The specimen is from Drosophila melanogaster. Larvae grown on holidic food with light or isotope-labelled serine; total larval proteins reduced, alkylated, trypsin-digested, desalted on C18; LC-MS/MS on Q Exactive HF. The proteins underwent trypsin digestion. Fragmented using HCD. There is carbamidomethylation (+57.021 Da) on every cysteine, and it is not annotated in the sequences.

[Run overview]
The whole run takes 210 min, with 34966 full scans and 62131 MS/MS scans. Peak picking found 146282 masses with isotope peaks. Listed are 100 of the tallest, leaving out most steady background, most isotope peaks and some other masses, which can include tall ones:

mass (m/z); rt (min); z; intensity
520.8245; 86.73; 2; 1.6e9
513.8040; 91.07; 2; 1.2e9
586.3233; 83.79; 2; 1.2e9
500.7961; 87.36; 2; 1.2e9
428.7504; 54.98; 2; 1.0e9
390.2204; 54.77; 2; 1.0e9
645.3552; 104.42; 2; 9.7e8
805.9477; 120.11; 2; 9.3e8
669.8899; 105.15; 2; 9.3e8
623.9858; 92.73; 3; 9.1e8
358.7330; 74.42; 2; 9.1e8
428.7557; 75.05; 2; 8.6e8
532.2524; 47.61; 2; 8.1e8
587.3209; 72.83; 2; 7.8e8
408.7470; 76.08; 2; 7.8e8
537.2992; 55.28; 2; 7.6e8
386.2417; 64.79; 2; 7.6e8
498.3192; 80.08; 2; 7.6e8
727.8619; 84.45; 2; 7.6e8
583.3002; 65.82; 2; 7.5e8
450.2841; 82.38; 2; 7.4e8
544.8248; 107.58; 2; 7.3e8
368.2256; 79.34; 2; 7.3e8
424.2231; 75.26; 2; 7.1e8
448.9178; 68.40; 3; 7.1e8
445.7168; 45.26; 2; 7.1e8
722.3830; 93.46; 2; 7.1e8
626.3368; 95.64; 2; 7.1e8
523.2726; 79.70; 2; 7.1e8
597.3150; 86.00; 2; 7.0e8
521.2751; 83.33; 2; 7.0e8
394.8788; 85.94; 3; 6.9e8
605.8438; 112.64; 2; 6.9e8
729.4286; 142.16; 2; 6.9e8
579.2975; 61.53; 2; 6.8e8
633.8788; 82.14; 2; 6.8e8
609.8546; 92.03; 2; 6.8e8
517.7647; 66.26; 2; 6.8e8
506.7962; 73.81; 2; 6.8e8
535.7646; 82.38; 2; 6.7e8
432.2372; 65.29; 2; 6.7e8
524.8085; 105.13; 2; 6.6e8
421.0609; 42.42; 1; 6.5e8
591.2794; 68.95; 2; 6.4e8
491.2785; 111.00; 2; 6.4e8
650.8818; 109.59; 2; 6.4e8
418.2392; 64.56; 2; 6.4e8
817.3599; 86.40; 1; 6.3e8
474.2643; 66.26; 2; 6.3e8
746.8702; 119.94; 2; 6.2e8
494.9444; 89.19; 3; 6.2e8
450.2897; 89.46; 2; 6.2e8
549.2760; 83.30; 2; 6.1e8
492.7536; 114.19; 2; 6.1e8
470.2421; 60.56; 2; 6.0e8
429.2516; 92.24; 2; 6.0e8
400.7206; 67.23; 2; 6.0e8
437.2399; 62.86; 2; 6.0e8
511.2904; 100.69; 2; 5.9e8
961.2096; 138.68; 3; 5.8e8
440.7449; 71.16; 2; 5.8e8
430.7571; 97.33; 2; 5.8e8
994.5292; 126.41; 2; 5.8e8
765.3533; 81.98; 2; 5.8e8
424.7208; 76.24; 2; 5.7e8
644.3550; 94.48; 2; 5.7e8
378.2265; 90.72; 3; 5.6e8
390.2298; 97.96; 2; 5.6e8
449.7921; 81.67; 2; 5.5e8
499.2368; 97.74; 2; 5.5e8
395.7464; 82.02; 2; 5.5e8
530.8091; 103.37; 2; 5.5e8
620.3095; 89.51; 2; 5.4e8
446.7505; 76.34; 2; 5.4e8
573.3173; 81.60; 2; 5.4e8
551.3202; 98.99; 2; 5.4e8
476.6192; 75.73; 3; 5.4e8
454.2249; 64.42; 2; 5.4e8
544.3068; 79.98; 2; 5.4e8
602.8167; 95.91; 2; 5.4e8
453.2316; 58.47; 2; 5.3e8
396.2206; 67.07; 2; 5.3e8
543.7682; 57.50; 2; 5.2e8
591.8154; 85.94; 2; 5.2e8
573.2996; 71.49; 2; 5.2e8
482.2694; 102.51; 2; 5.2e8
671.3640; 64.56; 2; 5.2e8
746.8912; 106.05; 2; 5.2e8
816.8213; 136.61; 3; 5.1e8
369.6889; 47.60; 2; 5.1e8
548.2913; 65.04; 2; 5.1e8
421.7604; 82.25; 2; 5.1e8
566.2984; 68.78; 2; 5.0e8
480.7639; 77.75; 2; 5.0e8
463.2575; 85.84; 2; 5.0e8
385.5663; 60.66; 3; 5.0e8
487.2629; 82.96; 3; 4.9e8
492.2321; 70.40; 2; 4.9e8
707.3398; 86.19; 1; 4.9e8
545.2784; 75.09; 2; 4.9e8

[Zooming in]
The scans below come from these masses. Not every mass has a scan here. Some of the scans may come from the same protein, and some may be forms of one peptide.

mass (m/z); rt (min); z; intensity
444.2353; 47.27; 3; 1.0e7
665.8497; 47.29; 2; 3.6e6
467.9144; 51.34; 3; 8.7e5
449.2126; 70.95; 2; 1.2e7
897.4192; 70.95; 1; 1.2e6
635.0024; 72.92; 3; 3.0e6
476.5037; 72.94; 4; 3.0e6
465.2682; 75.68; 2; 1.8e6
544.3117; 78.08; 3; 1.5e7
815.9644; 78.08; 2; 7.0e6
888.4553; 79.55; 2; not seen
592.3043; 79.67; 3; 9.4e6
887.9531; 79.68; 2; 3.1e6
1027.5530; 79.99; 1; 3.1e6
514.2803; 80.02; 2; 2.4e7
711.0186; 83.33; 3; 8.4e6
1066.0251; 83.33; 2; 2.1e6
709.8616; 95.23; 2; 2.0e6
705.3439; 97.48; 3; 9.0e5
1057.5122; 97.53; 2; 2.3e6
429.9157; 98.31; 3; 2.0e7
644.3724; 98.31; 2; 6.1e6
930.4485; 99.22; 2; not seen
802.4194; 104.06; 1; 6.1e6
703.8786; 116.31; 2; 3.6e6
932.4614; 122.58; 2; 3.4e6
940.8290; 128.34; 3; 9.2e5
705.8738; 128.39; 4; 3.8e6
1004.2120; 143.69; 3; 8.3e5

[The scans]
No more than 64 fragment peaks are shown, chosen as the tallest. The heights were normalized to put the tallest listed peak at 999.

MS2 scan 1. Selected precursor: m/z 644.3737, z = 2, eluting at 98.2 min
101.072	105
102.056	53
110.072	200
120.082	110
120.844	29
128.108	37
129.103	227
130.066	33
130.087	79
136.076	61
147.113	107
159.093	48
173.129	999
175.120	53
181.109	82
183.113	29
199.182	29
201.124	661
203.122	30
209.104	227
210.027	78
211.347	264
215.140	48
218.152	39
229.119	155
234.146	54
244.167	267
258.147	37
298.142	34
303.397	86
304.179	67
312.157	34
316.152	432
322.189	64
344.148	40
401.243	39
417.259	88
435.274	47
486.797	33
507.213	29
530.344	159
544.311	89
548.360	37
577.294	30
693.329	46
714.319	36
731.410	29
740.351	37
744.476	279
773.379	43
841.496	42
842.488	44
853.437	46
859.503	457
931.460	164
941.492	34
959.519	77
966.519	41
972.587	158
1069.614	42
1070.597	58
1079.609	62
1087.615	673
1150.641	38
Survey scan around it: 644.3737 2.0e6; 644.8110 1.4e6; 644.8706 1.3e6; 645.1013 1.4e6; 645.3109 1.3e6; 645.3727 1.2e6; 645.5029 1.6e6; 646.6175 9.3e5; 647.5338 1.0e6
Likeliest peptide: TVDIDTLINRK (probable)
Peak assignments:
173.13,a2
1087.62,y9
201.12,b2
859.50,y7
316.15,b3
744.48,y6
129.10,y1-H2O
530.34,y4
972.59,y8
229.12,internal DI
147.11,y1
544.31,y9++
417.26,y3
130.09,y1-NH3
1070.60,y9-NH3
215.14,internal TL
1069.61,y9-H2O
841.50,y7-H2O
344.15,internal DID
298.14,b3-H2O
486.80,y8++
183.11,b2-H2O

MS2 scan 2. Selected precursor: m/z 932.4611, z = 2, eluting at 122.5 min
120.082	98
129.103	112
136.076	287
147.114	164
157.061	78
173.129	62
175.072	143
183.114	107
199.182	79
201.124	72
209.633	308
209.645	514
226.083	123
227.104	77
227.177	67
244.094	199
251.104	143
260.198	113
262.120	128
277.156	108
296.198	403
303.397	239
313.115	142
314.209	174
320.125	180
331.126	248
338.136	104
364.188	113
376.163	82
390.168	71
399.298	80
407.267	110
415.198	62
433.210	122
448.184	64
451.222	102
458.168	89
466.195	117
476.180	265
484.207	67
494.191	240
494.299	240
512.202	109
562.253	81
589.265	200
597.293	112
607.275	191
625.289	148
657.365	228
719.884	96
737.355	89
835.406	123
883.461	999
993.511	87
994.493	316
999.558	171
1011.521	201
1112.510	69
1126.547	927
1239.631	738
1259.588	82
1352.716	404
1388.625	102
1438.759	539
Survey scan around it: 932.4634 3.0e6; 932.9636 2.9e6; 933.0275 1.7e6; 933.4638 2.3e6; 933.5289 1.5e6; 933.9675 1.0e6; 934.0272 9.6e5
Likeliest peptide: none found

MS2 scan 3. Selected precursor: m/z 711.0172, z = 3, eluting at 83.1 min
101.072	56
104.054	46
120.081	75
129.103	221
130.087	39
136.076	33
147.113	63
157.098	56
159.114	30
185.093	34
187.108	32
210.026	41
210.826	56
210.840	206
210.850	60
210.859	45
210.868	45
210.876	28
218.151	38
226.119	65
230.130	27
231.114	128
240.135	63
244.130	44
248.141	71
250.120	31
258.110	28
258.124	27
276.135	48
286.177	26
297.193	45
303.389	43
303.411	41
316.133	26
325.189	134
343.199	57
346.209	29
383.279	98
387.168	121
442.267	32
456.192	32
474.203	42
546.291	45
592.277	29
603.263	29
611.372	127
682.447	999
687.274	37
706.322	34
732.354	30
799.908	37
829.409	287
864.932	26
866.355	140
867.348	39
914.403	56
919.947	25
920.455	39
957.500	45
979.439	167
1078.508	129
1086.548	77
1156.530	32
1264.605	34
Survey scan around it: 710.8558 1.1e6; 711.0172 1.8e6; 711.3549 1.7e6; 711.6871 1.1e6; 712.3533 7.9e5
Likeliest peptide: QFQEGDINIEKPADAEGAAK (confident)
Peak assignments:
829.41,y9
129.10,y1-H2O
387.17,b3-NH3
1086.55,y11
120.08,imm F
248.14,a2
147.11,y1
101.07,a1
914.40,b8-H2O
276.14,b2
957.50,y10
546.29,y6
297.19,internal KPA
130.09,y1-NH3
920.46,y18-NH3++ 13C
218.15,y2
799.91,y16++
687.27,b6-H2O
1156.53,b10-H2O
732.35,y8
346.21,y4
258.11,internal ADA
258.12,b2-H2O
919.95,y18-NH3++

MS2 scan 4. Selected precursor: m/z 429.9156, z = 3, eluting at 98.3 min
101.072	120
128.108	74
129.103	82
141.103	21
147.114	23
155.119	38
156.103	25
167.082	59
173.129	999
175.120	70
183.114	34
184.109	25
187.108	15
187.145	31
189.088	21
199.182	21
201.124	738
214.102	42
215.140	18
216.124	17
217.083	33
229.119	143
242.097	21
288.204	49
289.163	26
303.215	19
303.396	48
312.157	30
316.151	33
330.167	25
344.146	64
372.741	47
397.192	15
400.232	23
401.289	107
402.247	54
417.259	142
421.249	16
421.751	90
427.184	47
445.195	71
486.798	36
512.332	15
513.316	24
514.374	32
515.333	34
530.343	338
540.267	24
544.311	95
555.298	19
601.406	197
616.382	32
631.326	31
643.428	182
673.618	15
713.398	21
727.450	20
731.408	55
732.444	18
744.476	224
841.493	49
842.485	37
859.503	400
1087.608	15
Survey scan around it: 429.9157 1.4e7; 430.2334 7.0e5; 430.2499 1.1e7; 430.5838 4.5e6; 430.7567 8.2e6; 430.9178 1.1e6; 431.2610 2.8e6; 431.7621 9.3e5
The same neutral mass as scan 1, in a different charge state and at about the same time. Shared peaks include scan 1's y1, y3, y4, y6, y7, y8++, y9 and y9++.
Likeliest peptide: TVDIDTLINRK (confident)
Peak assignments:
173.13,a2
201.12,b2
859.50,y7
530.34,y4
744.48,y6
643.43,y5
229.12,internal DI
417.26,y3
544.31,y9++
129.10,y1-H2O
445.20,internal DIDT
344.15,internal DID
841.49,y7-H2O
372.74,y6++
842.49,y7-NH3
486.80,y8++
183.11,b2-H2O
316.15,b3
217.08,internal DT
187.15,internal TL-CO
312.16,internal IDT-H2O
330.17,internal IDT
513.32,y4-NH3
147.11,y1
400.23,y3-NH3
189.09,internal DT-CO
727.45,y6-NH3
303.22,y2
215.14,internal TL
421.25,y7-H2O++
1087.61,y9
512.33,y4-H2O
Probably co-isolated: QMSLLLR (2+), giving y1 175.12, y2 288.20, y3 401.29, y4 514.37, y5 601.41, y6 732.44

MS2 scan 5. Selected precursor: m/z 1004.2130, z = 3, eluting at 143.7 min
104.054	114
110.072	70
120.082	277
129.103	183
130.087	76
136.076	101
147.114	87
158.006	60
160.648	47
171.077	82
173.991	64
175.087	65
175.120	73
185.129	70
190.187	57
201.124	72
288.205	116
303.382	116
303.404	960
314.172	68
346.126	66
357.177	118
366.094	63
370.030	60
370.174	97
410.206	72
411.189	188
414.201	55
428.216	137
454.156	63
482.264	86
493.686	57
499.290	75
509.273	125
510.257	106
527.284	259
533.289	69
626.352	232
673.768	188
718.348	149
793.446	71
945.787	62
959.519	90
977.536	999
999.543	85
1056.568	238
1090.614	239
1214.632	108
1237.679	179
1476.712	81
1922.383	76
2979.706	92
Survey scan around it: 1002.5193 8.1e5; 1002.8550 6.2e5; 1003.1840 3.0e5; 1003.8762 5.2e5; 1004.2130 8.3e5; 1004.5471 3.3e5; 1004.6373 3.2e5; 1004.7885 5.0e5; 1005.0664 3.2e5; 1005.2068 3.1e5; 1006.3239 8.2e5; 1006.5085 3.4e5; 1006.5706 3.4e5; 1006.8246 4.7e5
Likeliest peptide: QLDAVVGPNTILSSSTSTFLPSLFSADLK via the M+2 peak (probable)
Peak assignments:
977.54,y9
120.08,imm F
527.28,b5
1090.61,y10
626.35,b6
411.19,b4-NH3
129.10,y1-H2O
1237.68,y11
428.22,b4
509.27,b5-H2O
357.18,b3
510.26,b5-NH3
370.17,internal GPNT
959.52,y9-H2O
147.11,y1
130.09,y1-NH3
499.29,a5
410.21,b4-H2O
201.12,internal LS
793.45,y7
533.29,y5

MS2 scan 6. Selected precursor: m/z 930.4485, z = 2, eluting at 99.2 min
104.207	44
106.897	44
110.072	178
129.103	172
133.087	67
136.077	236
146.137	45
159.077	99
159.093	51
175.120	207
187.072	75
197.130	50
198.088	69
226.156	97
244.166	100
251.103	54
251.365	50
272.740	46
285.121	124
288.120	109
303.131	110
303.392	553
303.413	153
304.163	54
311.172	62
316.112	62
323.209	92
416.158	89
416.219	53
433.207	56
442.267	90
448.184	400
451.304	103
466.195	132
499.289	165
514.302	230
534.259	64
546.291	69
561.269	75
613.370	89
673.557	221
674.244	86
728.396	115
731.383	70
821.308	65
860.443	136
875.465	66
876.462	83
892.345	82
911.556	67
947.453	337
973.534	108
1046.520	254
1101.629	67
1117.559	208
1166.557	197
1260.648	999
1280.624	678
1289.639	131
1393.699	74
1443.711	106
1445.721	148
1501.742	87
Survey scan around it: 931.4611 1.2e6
Likeliest peptide: YSNTIYAVSETMGPTPK via the M+1 peak (probable)
Peak assignments:
1280.62,y12
448.18,b4-H2O
947.45,y9
1046.52,y10
136.08,imm Y
1117.56,y11
129.10,y1-H2O
499.29,y5
466.20,b4
285.12,internal SNT-H2O
303.13,internal SNT
244.17,y2
226.16,y2-H2O
442.27,y4
561.27,b5-H2O
1393.70,y13
731.38,y7
251.10,b2

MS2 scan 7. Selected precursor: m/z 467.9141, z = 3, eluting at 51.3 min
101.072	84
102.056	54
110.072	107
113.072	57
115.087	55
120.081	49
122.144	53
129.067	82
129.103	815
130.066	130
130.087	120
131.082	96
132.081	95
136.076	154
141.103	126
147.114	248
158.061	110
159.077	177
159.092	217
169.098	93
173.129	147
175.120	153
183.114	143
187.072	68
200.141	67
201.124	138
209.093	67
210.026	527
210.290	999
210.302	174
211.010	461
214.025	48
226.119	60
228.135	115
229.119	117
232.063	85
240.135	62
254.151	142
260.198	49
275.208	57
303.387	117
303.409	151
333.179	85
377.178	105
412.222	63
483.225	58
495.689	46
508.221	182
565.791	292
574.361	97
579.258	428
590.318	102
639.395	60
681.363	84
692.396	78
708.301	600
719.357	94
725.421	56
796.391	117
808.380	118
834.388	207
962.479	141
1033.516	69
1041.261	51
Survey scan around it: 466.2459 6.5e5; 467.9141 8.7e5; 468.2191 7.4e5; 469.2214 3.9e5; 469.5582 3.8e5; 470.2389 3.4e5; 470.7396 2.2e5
Likeliest peptide: ASLPAKDEGTVGEK (confident)
Peak assignments:
129.10,y1-H2O
565.79,y11++
147.11,y1
834.39,y8
159.08,b2
254.15,b3-H2O
962.48,y9
130.09,y1-NH3
590.32,y6
131.08,a2
719.36,y7
333.18,y3
1033.52,y10
102.06,imm E

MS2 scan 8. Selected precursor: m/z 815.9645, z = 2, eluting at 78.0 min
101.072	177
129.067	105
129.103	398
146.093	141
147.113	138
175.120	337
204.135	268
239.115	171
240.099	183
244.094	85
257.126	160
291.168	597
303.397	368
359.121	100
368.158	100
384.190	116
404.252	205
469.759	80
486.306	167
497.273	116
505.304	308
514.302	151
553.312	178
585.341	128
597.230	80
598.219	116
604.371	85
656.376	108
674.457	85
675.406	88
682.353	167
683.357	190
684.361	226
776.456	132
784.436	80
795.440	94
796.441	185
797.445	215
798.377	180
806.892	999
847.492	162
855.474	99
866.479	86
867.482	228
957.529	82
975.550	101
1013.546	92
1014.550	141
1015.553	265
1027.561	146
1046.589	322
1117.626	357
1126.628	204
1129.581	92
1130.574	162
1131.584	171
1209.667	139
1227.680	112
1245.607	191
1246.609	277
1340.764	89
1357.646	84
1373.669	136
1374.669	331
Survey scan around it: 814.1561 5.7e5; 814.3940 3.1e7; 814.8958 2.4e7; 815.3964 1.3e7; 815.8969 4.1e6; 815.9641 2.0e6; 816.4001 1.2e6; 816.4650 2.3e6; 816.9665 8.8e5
Likeliest peptide: KGTNIAAQATAVTISGK (confident)
Peak assignments:
291.17,y3
129.10,y1-H2O
1117.63,y12
1046.59,y11
505.30,y5
204.14,y2
404.25,y4
1126.63,b12
101.07,imm Q
486.31,a5
847.49,y9
514.30,b5
1027.56,b11
1209.67,b13-H2O
147.11,y1
776.46,y8
585.34,b6
497.27,b5-NH3
384.19,b4-NH3
1227.68,b13
656.38,b7
975.55,y10
855.47,b9
1340.76,b14
675.41,y7
604.37,y6
784.44,b8
469.76,b10-H2O++
Probably co-isolated: QQQDDFAIESYKR (2+), giving y1 175.12, b2 257.13, y4 553.31, y5 682.35, y6 795.44, y7 866.48, y8 1013.55

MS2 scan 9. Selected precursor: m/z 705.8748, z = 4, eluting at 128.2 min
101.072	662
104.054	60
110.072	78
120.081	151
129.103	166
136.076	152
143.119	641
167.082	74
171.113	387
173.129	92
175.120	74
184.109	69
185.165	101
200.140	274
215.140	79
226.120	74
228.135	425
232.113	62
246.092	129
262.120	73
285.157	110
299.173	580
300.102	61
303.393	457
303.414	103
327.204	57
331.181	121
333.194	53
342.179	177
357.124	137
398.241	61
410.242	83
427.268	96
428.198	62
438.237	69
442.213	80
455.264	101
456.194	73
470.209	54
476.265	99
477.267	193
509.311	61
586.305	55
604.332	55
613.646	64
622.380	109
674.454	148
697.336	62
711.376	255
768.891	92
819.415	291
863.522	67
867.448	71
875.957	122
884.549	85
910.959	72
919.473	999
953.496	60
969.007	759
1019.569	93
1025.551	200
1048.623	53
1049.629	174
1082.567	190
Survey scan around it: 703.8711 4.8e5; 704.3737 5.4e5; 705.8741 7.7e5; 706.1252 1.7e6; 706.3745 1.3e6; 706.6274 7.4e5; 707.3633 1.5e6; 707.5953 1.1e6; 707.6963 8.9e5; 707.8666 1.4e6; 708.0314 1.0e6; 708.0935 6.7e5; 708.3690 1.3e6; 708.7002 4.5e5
Likeliest peptide: GLQMGGLNIVSITDNTHVSFNPPRPR (probable)
Peak assignments:
919.47,y16++
969.01,y17++
101.07,imm Q
143.12,a2
299.17,b3
228.14,internal LN
171.11,b2
819.42,y14++
200.14,internal LN-CO
711.38,y12++
1025.55,y18++
1082.57,y19++
342.18,internal GGLN
120.08,imm F
246.09,internal MGG
875.96,y15++
285.16,internal GLN
622.38,y5
768.89,y13++
215.14,internal IT
110.07,imm H
175.12,y1
262.12,internal FN
910.96,y16-NH3++
867.45,b9-NH3
398.24,internal GLNI
104.05,imm M
953.50,y8-NH3
327.20,internal NIV
470.21,b5-NH3

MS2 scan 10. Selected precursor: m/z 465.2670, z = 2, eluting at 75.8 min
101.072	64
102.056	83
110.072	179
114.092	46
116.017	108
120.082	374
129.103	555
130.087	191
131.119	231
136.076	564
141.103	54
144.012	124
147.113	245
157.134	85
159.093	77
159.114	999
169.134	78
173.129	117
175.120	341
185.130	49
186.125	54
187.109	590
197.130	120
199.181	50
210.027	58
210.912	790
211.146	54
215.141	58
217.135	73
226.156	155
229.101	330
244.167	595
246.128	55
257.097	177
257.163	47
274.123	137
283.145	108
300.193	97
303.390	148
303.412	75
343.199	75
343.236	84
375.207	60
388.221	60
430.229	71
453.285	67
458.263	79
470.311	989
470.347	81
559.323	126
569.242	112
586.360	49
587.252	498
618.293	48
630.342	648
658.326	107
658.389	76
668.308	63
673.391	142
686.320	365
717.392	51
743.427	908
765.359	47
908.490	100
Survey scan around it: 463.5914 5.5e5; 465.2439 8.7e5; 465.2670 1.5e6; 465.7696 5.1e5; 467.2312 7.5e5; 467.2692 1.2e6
Likeliest peptide: SVLCPVVR (likely)
Peak assignments:
159.11,a2
470.31,y4
743.43,y6
630.34,y5
187.11,b2
175.12,y1
300.19,b3
453.29,y4-NH3
257.16,y2-NH3

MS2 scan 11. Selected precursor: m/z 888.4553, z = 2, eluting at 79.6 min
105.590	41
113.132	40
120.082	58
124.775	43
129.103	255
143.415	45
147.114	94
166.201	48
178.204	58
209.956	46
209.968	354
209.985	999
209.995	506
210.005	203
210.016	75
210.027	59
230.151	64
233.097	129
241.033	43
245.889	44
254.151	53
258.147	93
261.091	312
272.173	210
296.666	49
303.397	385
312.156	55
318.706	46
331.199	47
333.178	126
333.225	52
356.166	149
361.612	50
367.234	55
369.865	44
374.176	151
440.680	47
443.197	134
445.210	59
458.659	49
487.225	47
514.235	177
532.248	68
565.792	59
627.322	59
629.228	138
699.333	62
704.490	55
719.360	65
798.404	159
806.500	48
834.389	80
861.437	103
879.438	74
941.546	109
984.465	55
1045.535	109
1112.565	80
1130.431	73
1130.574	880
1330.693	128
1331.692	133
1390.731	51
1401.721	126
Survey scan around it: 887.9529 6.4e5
Likeliest peptide: EMLASLPAKDEGTVGEK via the M+1 peak (confident)
Peak assignments:
1130.57,y11
261.09,b2
129.10,y1-H2O
514.24,b5-H2O
374.18,b3
356.17,b3-H2O
1331.69,y13 13C
233.10,a2
1330.69,y13
1401.72,y14
333.18,y3
147.11,y1
258.15,y2-H2O
834.39,y8
1112.57,y11-H2O
879.44,parent-NH3++
532.25,b5
719.36,y7
565.79,y11++
627.32,b6-H2O
445.21,b4

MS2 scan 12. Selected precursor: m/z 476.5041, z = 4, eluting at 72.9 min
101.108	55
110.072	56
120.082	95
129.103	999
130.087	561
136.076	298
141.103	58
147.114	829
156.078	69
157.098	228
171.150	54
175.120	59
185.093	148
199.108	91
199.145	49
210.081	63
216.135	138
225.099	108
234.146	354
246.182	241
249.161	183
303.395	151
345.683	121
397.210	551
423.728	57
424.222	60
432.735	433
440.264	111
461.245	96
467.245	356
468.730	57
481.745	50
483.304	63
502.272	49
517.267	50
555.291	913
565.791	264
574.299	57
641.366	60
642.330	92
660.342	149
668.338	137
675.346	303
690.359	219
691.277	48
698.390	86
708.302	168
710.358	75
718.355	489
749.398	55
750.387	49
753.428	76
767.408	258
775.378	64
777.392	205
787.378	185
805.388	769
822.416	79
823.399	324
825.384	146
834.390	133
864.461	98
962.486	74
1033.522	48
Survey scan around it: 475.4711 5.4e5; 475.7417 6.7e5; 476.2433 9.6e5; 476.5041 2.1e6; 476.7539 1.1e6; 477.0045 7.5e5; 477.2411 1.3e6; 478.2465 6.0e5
Relative to scan 7, the neutral mass is about 501.27 Da heavier. Recurring here: that scan's y1, y8, y9, y10 and y11++. Moved by the same mass: scan 7's b2 to 660.34 (b6 here).
Likeliest peptide: KEMLASLPAKDEGTVGEK (probable)
Peak assignments:
129.10,y1-H2O
147.11,y1
130.09,y1-NH3
565.79,y11++
660.34,b6
834.39,y8
642.33,b6-H2O
962.49,y9
101.11,a1
749.40,y15-NH3++
481.75,y9++
517.27,y10++
502.27,b4
1033.52,y10

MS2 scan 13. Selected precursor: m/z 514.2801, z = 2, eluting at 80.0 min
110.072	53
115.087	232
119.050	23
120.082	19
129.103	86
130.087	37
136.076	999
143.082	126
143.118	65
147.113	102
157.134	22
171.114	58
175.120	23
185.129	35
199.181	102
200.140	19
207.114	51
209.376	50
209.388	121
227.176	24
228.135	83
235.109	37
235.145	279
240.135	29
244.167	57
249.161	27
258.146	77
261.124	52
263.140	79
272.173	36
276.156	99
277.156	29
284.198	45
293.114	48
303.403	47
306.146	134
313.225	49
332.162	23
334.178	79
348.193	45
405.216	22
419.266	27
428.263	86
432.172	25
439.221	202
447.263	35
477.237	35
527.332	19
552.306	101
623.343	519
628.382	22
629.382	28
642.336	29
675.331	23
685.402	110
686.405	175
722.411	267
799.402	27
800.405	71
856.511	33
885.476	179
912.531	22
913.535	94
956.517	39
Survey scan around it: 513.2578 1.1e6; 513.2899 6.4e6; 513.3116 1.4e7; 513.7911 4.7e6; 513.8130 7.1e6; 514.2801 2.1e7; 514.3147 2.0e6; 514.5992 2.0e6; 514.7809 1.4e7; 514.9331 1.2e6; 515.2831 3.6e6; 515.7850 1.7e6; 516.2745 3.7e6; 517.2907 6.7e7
Likeliest peptide: AAYVALYEK (confident)
Peak assignments:
136.08,imm Y
623.34,y5
235.15,internal YV-CO
722.41,y6
115.09,a2
439.22,y3
885.48,y7
306.15,b3
143.08,b2
147.11,y1
552.31,y4
276.16,y2
129.10,y1-H2O
263.14,internal YV
334.18,internal AYV
258.15,y2-H2O
143.12,internal VA-CO
171.11,internal VA
207.11,internal AY-CO
293.11,internal YE
348.19,internal ALY
284.20,internal VAL
956.52,y8
130.09,y1-NH3
235.11,internal AY
185.13,internal AL
477.24,internal ALYE
447.26,internal YVAL
277.16,internal LY
249.16,internal LY-CO
405.22,b4
157.13,internal AL-CO

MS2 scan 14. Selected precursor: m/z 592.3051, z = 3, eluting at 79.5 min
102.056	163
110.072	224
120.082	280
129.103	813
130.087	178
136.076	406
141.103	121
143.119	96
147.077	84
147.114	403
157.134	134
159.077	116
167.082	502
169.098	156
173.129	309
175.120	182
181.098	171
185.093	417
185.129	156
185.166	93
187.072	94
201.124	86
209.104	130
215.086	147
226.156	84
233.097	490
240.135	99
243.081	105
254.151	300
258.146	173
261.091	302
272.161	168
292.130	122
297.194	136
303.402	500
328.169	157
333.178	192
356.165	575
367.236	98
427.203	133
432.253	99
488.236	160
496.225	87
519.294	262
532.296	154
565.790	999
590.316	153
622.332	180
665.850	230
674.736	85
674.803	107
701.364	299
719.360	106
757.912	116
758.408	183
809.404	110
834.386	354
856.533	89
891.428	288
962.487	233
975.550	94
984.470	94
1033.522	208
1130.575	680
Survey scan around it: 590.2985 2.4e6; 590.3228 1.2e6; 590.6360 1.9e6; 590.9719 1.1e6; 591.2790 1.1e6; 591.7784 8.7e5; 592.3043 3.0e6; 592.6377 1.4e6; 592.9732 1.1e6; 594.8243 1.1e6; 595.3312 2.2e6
Against scan 12, the neutral mass is about 128.09 Da lighter. Shared peaks include scan 12's y1, y8, y9, y10 and y11++.
Likeliest peptide: EMLASLPAKDEGTVGEK (confident)
Peak assignments:
565.79,y11++
129.10,y1-H2O
1130.58,y11
356.17,b3-H2O
233.10,a2
147.11,y1
834.39,y8
173.13,internal SL-CO
261.09,b2
254.15,internal LAS-H2O
701.36,y14++
962.49,y9
665.85,y13++
1033.52,y10
333.18,y3
758.41,y15++ 13C
622.33,y12++
130.09,y1-NH3
258.15,y2-H2O
272.16,internal LAS
102.06,a1
169.10,internal PA
185.13,internal LA
590.32,y6
297.19,internal PAK
157.13,internal LA-CO
427.20,b4-H2O
141.10,internal PA-CO
757.91,y15++
159.08,internal AS
719.36,y7
243.08,b2-H2O
187.07,internal EG
201.12,internal SL

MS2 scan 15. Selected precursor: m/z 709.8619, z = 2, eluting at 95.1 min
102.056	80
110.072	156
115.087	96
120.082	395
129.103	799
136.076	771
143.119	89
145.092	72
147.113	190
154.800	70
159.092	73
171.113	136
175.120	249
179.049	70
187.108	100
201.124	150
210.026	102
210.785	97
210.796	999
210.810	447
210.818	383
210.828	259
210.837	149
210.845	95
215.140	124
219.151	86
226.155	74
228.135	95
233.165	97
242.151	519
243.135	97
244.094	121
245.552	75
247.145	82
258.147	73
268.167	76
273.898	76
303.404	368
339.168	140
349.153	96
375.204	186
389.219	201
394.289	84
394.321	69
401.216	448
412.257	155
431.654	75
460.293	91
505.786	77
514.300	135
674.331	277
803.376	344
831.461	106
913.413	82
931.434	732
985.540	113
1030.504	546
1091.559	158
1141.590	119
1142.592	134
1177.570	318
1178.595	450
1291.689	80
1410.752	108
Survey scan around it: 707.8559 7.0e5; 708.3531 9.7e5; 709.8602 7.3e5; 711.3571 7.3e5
Likeliest peptide: GAIFVQECIPER (confident)
Peak assignments:
931.43,y7
1030.50,y8
242.15,b3
401.22,y3
120.08,imm F
803.38,y6
1177.57,y9
674.33,y5
175.12,y1
389.22,b4
375.20,internal FVQ
514.30,y4
102.06,imm E

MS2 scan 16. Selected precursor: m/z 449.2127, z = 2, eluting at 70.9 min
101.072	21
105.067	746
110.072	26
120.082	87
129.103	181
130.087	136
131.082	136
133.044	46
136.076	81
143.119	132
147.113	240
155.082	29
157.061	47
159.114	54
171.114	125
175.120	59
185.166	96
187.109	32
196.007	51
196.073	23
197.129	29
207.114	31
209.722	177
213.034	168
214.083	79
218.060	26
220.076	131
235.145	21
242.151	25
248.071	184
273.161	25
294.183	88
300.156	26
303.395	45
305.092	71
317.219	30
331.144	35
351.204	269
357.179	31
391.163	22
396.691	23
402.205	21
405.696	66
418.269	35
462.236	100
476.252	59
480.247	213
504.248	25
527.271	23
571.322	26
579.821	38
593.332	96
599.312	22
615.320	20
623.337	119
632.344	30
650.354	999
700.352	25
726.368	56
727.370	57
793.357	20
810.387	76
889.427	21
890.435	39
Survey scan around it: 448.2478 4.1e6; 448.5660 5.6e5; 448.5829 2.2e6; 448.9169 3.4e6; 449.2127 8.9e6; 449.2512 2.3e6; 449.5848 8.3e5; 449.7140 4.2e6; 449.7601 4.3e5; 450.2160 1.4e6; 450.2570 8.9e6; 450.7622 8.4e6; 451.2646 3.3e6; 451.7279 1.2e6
Likeliest peptide: SCGIEGFK (confident)
Peak assignments:
650.35,y6
351.20,y3
147.11,y1
480.25,y4
248.07,b2
129.10,y1-H2O
130.09,y1-NH3
143.12,internal GI-CO
220.08,a2
171.11,internal GI
462.24,y4-H2O
593.33,y5
294.18,y2
120.08,imm F
810.39,y7
305.09,b3
405.70,y7++
133.04,imm C(cam)
331.14,internal CGI
357.18,internal GIEG
632.34,y6-H2O
300.16,internal GIE
218.06,internal CG
396.69,y7-H2O++
793.36,y7-NH3

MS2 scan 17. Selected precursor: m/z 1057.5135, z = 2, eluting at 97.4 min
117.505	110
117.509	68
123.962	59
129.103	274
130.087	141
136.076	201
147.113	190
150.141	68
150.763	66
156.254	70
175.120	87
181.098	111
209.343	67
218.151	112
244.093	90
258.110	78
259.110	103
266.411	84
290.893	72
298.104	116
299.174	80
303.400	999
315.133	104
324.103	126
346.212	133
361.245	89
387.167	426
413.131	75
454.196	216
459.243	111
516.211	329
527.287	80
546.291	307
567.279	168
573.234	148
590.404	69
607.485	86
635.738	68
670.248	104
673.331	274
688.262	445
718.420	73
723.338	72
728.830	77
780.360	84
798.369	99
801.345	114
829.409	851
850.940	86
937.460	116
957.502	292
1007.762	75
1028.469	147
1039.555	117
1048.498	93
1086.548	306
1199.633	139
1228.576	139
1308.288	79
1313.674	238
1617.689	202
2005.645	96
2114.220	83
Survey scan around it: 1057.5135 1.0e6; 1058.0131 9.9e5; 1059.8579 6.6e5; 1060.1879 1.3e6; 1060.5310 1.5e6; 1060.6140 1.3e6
Relative to scan 3, this peptide measures about 17.02 Da lighter. The peaks in common include that scan's y1, y2, y4, y6, y9, y10 and y11. Shifted by that mass: that scan's b2 to 259.11.
Likeliest peptide: (pyro)-QFQEGDINIEKPADAEGAAK (confident)
Peak assignments:
829.41,y9
688.26,b6
387.17,b3
516.21,b4
546.29,y6
1086.55,y11
957.50,y10
129.10,y1-H2O
1313.67,y13
147.11,y1
573.23,b5
1028.47,b9
130.09,y1-NH3
1199.63,y12
346.21,y4
801.35,b7
218.15,y2
315.13,internal QEG
670.25,b6-H2O
259.11,b2
1048.50,parent-H2O++
258.11,internal QE

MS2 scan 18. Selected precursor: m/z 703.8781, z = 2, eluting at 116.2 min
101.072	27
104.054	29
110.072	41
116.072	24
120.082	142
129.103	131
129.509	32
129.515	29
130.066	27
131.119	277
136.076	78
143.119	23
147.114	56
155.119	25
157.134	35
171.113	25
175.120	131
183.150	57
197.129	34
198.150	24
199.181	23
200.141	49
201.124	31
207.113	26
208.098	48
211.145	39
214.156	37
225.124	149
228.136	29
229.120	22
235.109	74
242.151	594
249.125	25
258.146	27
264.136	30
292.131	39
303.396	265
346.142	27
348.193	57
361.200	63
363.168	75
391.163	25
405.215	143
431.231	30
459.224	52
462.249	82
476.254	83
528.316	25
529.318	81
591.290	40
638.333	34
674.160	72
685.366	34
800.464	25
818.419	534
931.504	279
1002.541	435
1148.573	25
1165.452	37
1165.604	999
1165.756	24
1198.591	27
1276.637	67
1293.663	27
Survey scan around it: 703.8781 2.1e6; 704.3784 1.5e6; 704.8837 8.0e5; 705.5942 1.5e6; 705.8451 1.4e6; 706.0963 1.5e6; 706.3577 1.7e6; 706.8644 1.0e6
Likeliest peptide: IQYAILNETWR (confident)
Peak assignments:
1165.60,y9
242.15,b2
818.42,y6
1002.54,y8
931.50,y7
225.12,b2-NH3
405.22,b3
175.12,y1
476.25,b4
462.25,y3
136.08,imm Y
363.17,internal QYA
235.11,internal YA
1276.64,y10-NH3
361.20,y2
348.19,internal YAI
459.22,b4-NH3
200.14,internal LN-CO
591.29,y4
292.13,internal QY
214.16,a2
638.33,y10-H2O++
264.14,internal QY-CO
228.14,internal LN
101.07,imm Q
1293.66,y10
207.11,internal YA-CO
1148.57,y9-NH3

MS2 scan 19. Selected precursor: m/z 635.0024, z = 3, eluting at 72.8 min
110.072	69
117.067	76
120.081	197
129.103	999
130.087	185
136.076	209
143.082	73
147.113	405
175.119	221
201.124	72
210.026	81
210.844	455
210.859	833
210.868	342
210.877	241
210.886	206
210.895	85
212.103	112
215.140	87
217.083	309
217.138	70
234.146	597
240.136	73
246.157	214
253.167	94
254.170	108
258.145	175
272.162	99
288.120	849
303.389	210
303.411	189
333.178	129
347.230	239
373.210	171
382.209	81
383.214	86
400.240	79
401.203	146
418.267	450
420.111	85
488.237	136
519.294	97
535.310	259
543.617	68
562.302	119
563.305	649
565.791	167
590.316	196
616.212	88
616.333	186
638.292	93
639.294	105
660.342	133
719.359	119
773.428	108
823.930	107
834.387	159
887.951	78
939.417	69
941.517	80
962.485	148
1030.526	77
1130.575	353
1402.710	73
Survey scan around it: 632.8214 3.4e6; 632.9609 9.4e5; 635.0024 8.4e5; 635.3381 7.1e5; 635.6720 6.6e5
The same neutral mass as scan 12, in a different charge state and at about the same time. The peaks in common include that scan's b6, y1, y8, y9 and y11++.
Likeliest peptide: KEMLASLPAKDEGTVGEK (confident)
Peak assignments:
129.10,y1-H2O
288.12,internal EGT
147.11,y1
1130.58,y11
535.31,b10++
590.32,y6
130.09,y1-NH3
258.15,b2
565.79,y11++
834.39,y8
962.49,y9
660.34,b6
333.18,y3
719.36,y7
773.43,b7
272.16,internal LAS
941.52,b9
887.95,y17++
240.14,b2-H2O

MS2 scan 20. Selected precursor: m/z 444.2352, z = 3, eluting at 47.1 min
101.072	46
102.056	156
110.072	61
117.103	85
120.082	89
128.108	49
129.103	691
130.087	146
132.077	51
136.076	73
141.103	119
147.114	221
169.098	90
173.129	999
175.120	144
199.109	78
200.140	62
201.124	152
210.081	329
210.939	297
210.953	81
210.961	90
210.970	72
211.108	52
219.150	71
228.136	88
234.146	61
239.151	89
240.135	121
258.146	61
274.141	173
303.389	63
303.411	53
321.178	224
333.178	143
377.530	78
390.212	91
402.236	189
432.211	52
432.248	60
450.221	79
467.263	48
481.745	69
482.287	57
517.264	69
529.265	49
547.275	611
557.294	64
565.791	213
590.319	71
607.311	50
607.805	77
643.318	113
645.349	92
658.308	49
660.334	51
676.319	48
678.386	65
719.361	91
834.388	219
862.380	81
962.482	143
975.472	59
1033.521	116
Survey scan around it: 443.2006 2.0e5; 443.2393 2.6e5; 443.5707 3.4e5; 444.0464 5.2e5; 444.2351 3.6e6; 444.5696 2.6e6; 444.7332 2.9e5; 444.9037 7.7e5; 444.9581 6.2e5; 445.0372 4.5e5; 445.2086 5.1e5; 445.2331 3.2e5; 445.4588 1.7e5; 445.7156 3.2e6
Compared with scan 7, the neutral mass is about 71.04 Da lighter. Shared peaks include that scan's y1, y3, y6, y7, y8, y9, y10 and y11++.
Likeliest peptide: SLPAKDEGTVGEK (confident)
Peak assignments:
173.13,a2
129.10,y1-H2O
147.11,y1
834.39,y8
565.79,y11++
102.06,imm E
201.12,b2
130.09,y1-NH3
962.48,y9
333.18,y3
1033.52,y10
719.36,y7
377.53,y11+++
590.32,y6
481.75,y9++
517.26,y10++
258.15,y2-H2O
432.25,y4
Probably co-isolated: VQKLDAEPESSK (3+), giving b2 228.14, y2 234.15, y3 321.18, y4 450.22, y5 547.28, y6 676.32, y8 862.38, y9 975.47

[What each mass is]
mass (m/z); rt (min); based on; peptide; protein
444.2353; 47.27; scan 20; SLPAKDEGTVGEK; mRpS11
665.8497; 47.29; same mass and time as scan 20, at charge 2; SLPAKDEGTVGEK; mRpS11
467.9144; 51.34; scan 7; ASLPAKDEGTVGEK; mRpS11
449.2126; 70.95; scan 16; SCGIEGFK; mRpS11
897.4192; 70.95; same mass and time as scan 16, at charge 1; SCGIEGFK; mRpS11
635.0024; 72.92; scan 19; KEMLASLPAKDEGTVGEK; mRpS11
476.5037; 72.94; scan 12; KEMLASLPAKDEGTVGEK; mRpS11
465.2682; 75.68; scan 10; SVLCPVVR (uncertain); Rac2, if the peptide is right
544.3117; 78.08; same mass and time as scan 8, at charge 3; KGTNIAAQATAVTISGK; mRpS11
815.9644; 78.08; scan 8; KGTNIAAQATAVTISGK; mRpS11
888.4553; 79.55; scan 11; EMLASLPAKDEGTVGEK via the M+1 peak; mRpS11
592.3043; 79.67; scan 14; EMLASLPAKDEGTVGEK; mRpS11
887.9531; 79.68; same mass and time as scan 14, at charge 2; EMLASLPAKDEGTVGEK; mRpS11
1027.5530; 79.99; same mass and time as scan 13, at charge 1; AAYVALYEK; Acbp5
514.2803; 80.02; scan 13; AAYVALYEK; Acbp5
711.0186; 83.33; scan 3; QFQEGDINIEKPADAEGAAK; Acbp5
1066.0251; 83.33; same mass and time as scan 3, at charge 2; QFQEGDINIEKPADAEGAAK; Acbp5
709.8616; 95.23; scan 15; GAIFVQECIPER; Had1
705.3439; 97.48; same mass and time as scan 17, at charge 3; (pyro)-QFQEGDINIEKPADAEGAAK; Acbp5
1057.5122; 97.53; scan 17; (pyro)-QFQEGDINIEKPADAEGAAK; Acbp5
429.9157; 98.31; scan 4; TVDIDTLINRK; mRpS11
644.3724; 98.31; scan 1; TVDIDTLINRK; mRpS11
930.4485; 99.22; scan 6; YSNTIYAVSETMGPTPK via the M+1 peak; Had1
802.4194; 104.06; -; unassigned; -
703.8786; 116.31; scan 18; IQYAILNETWR; Had1
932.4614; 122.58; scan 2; unassigned; -
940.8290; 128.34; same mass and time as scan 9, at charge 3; GLQMGGLNIVSITDNTHVSFNPPRPR; mRpS11
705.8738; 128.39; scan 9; GLQMGGLNIVSITDNTHVSFNPPRPR; mRpS11
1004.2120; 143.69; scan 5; QLDAVVGPNTILSSSTSTFLPSLFSADLK via the M+2 peak; Had1

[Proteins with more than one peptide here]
- Scans 1, 4, 7, 8, 9, 11, 12, 14, 16, 19 and 20: 8 peptides of Mitochondrial ribosomal protein S11 (mRpS11, Q9VEN6). These scans cover residues 39-67, 117-124, 128-144 and 170-195 of its 200 residues.
- Scans 3, 13 and 17: 2 peptides of Acyl-CoA binding protein 5 (Acbp5, Q9VSP9). These scans cover residues 32-51 and 68-76 of its 82 residues.
- Scans 5, 6, 15 and 18: 4 peptides of L-gulonate 3-dehydrogenase (Had1, Q9VXI1). These scans cover residues 86-97, 107-135, 197-207 and 254-270 of its 315 residues.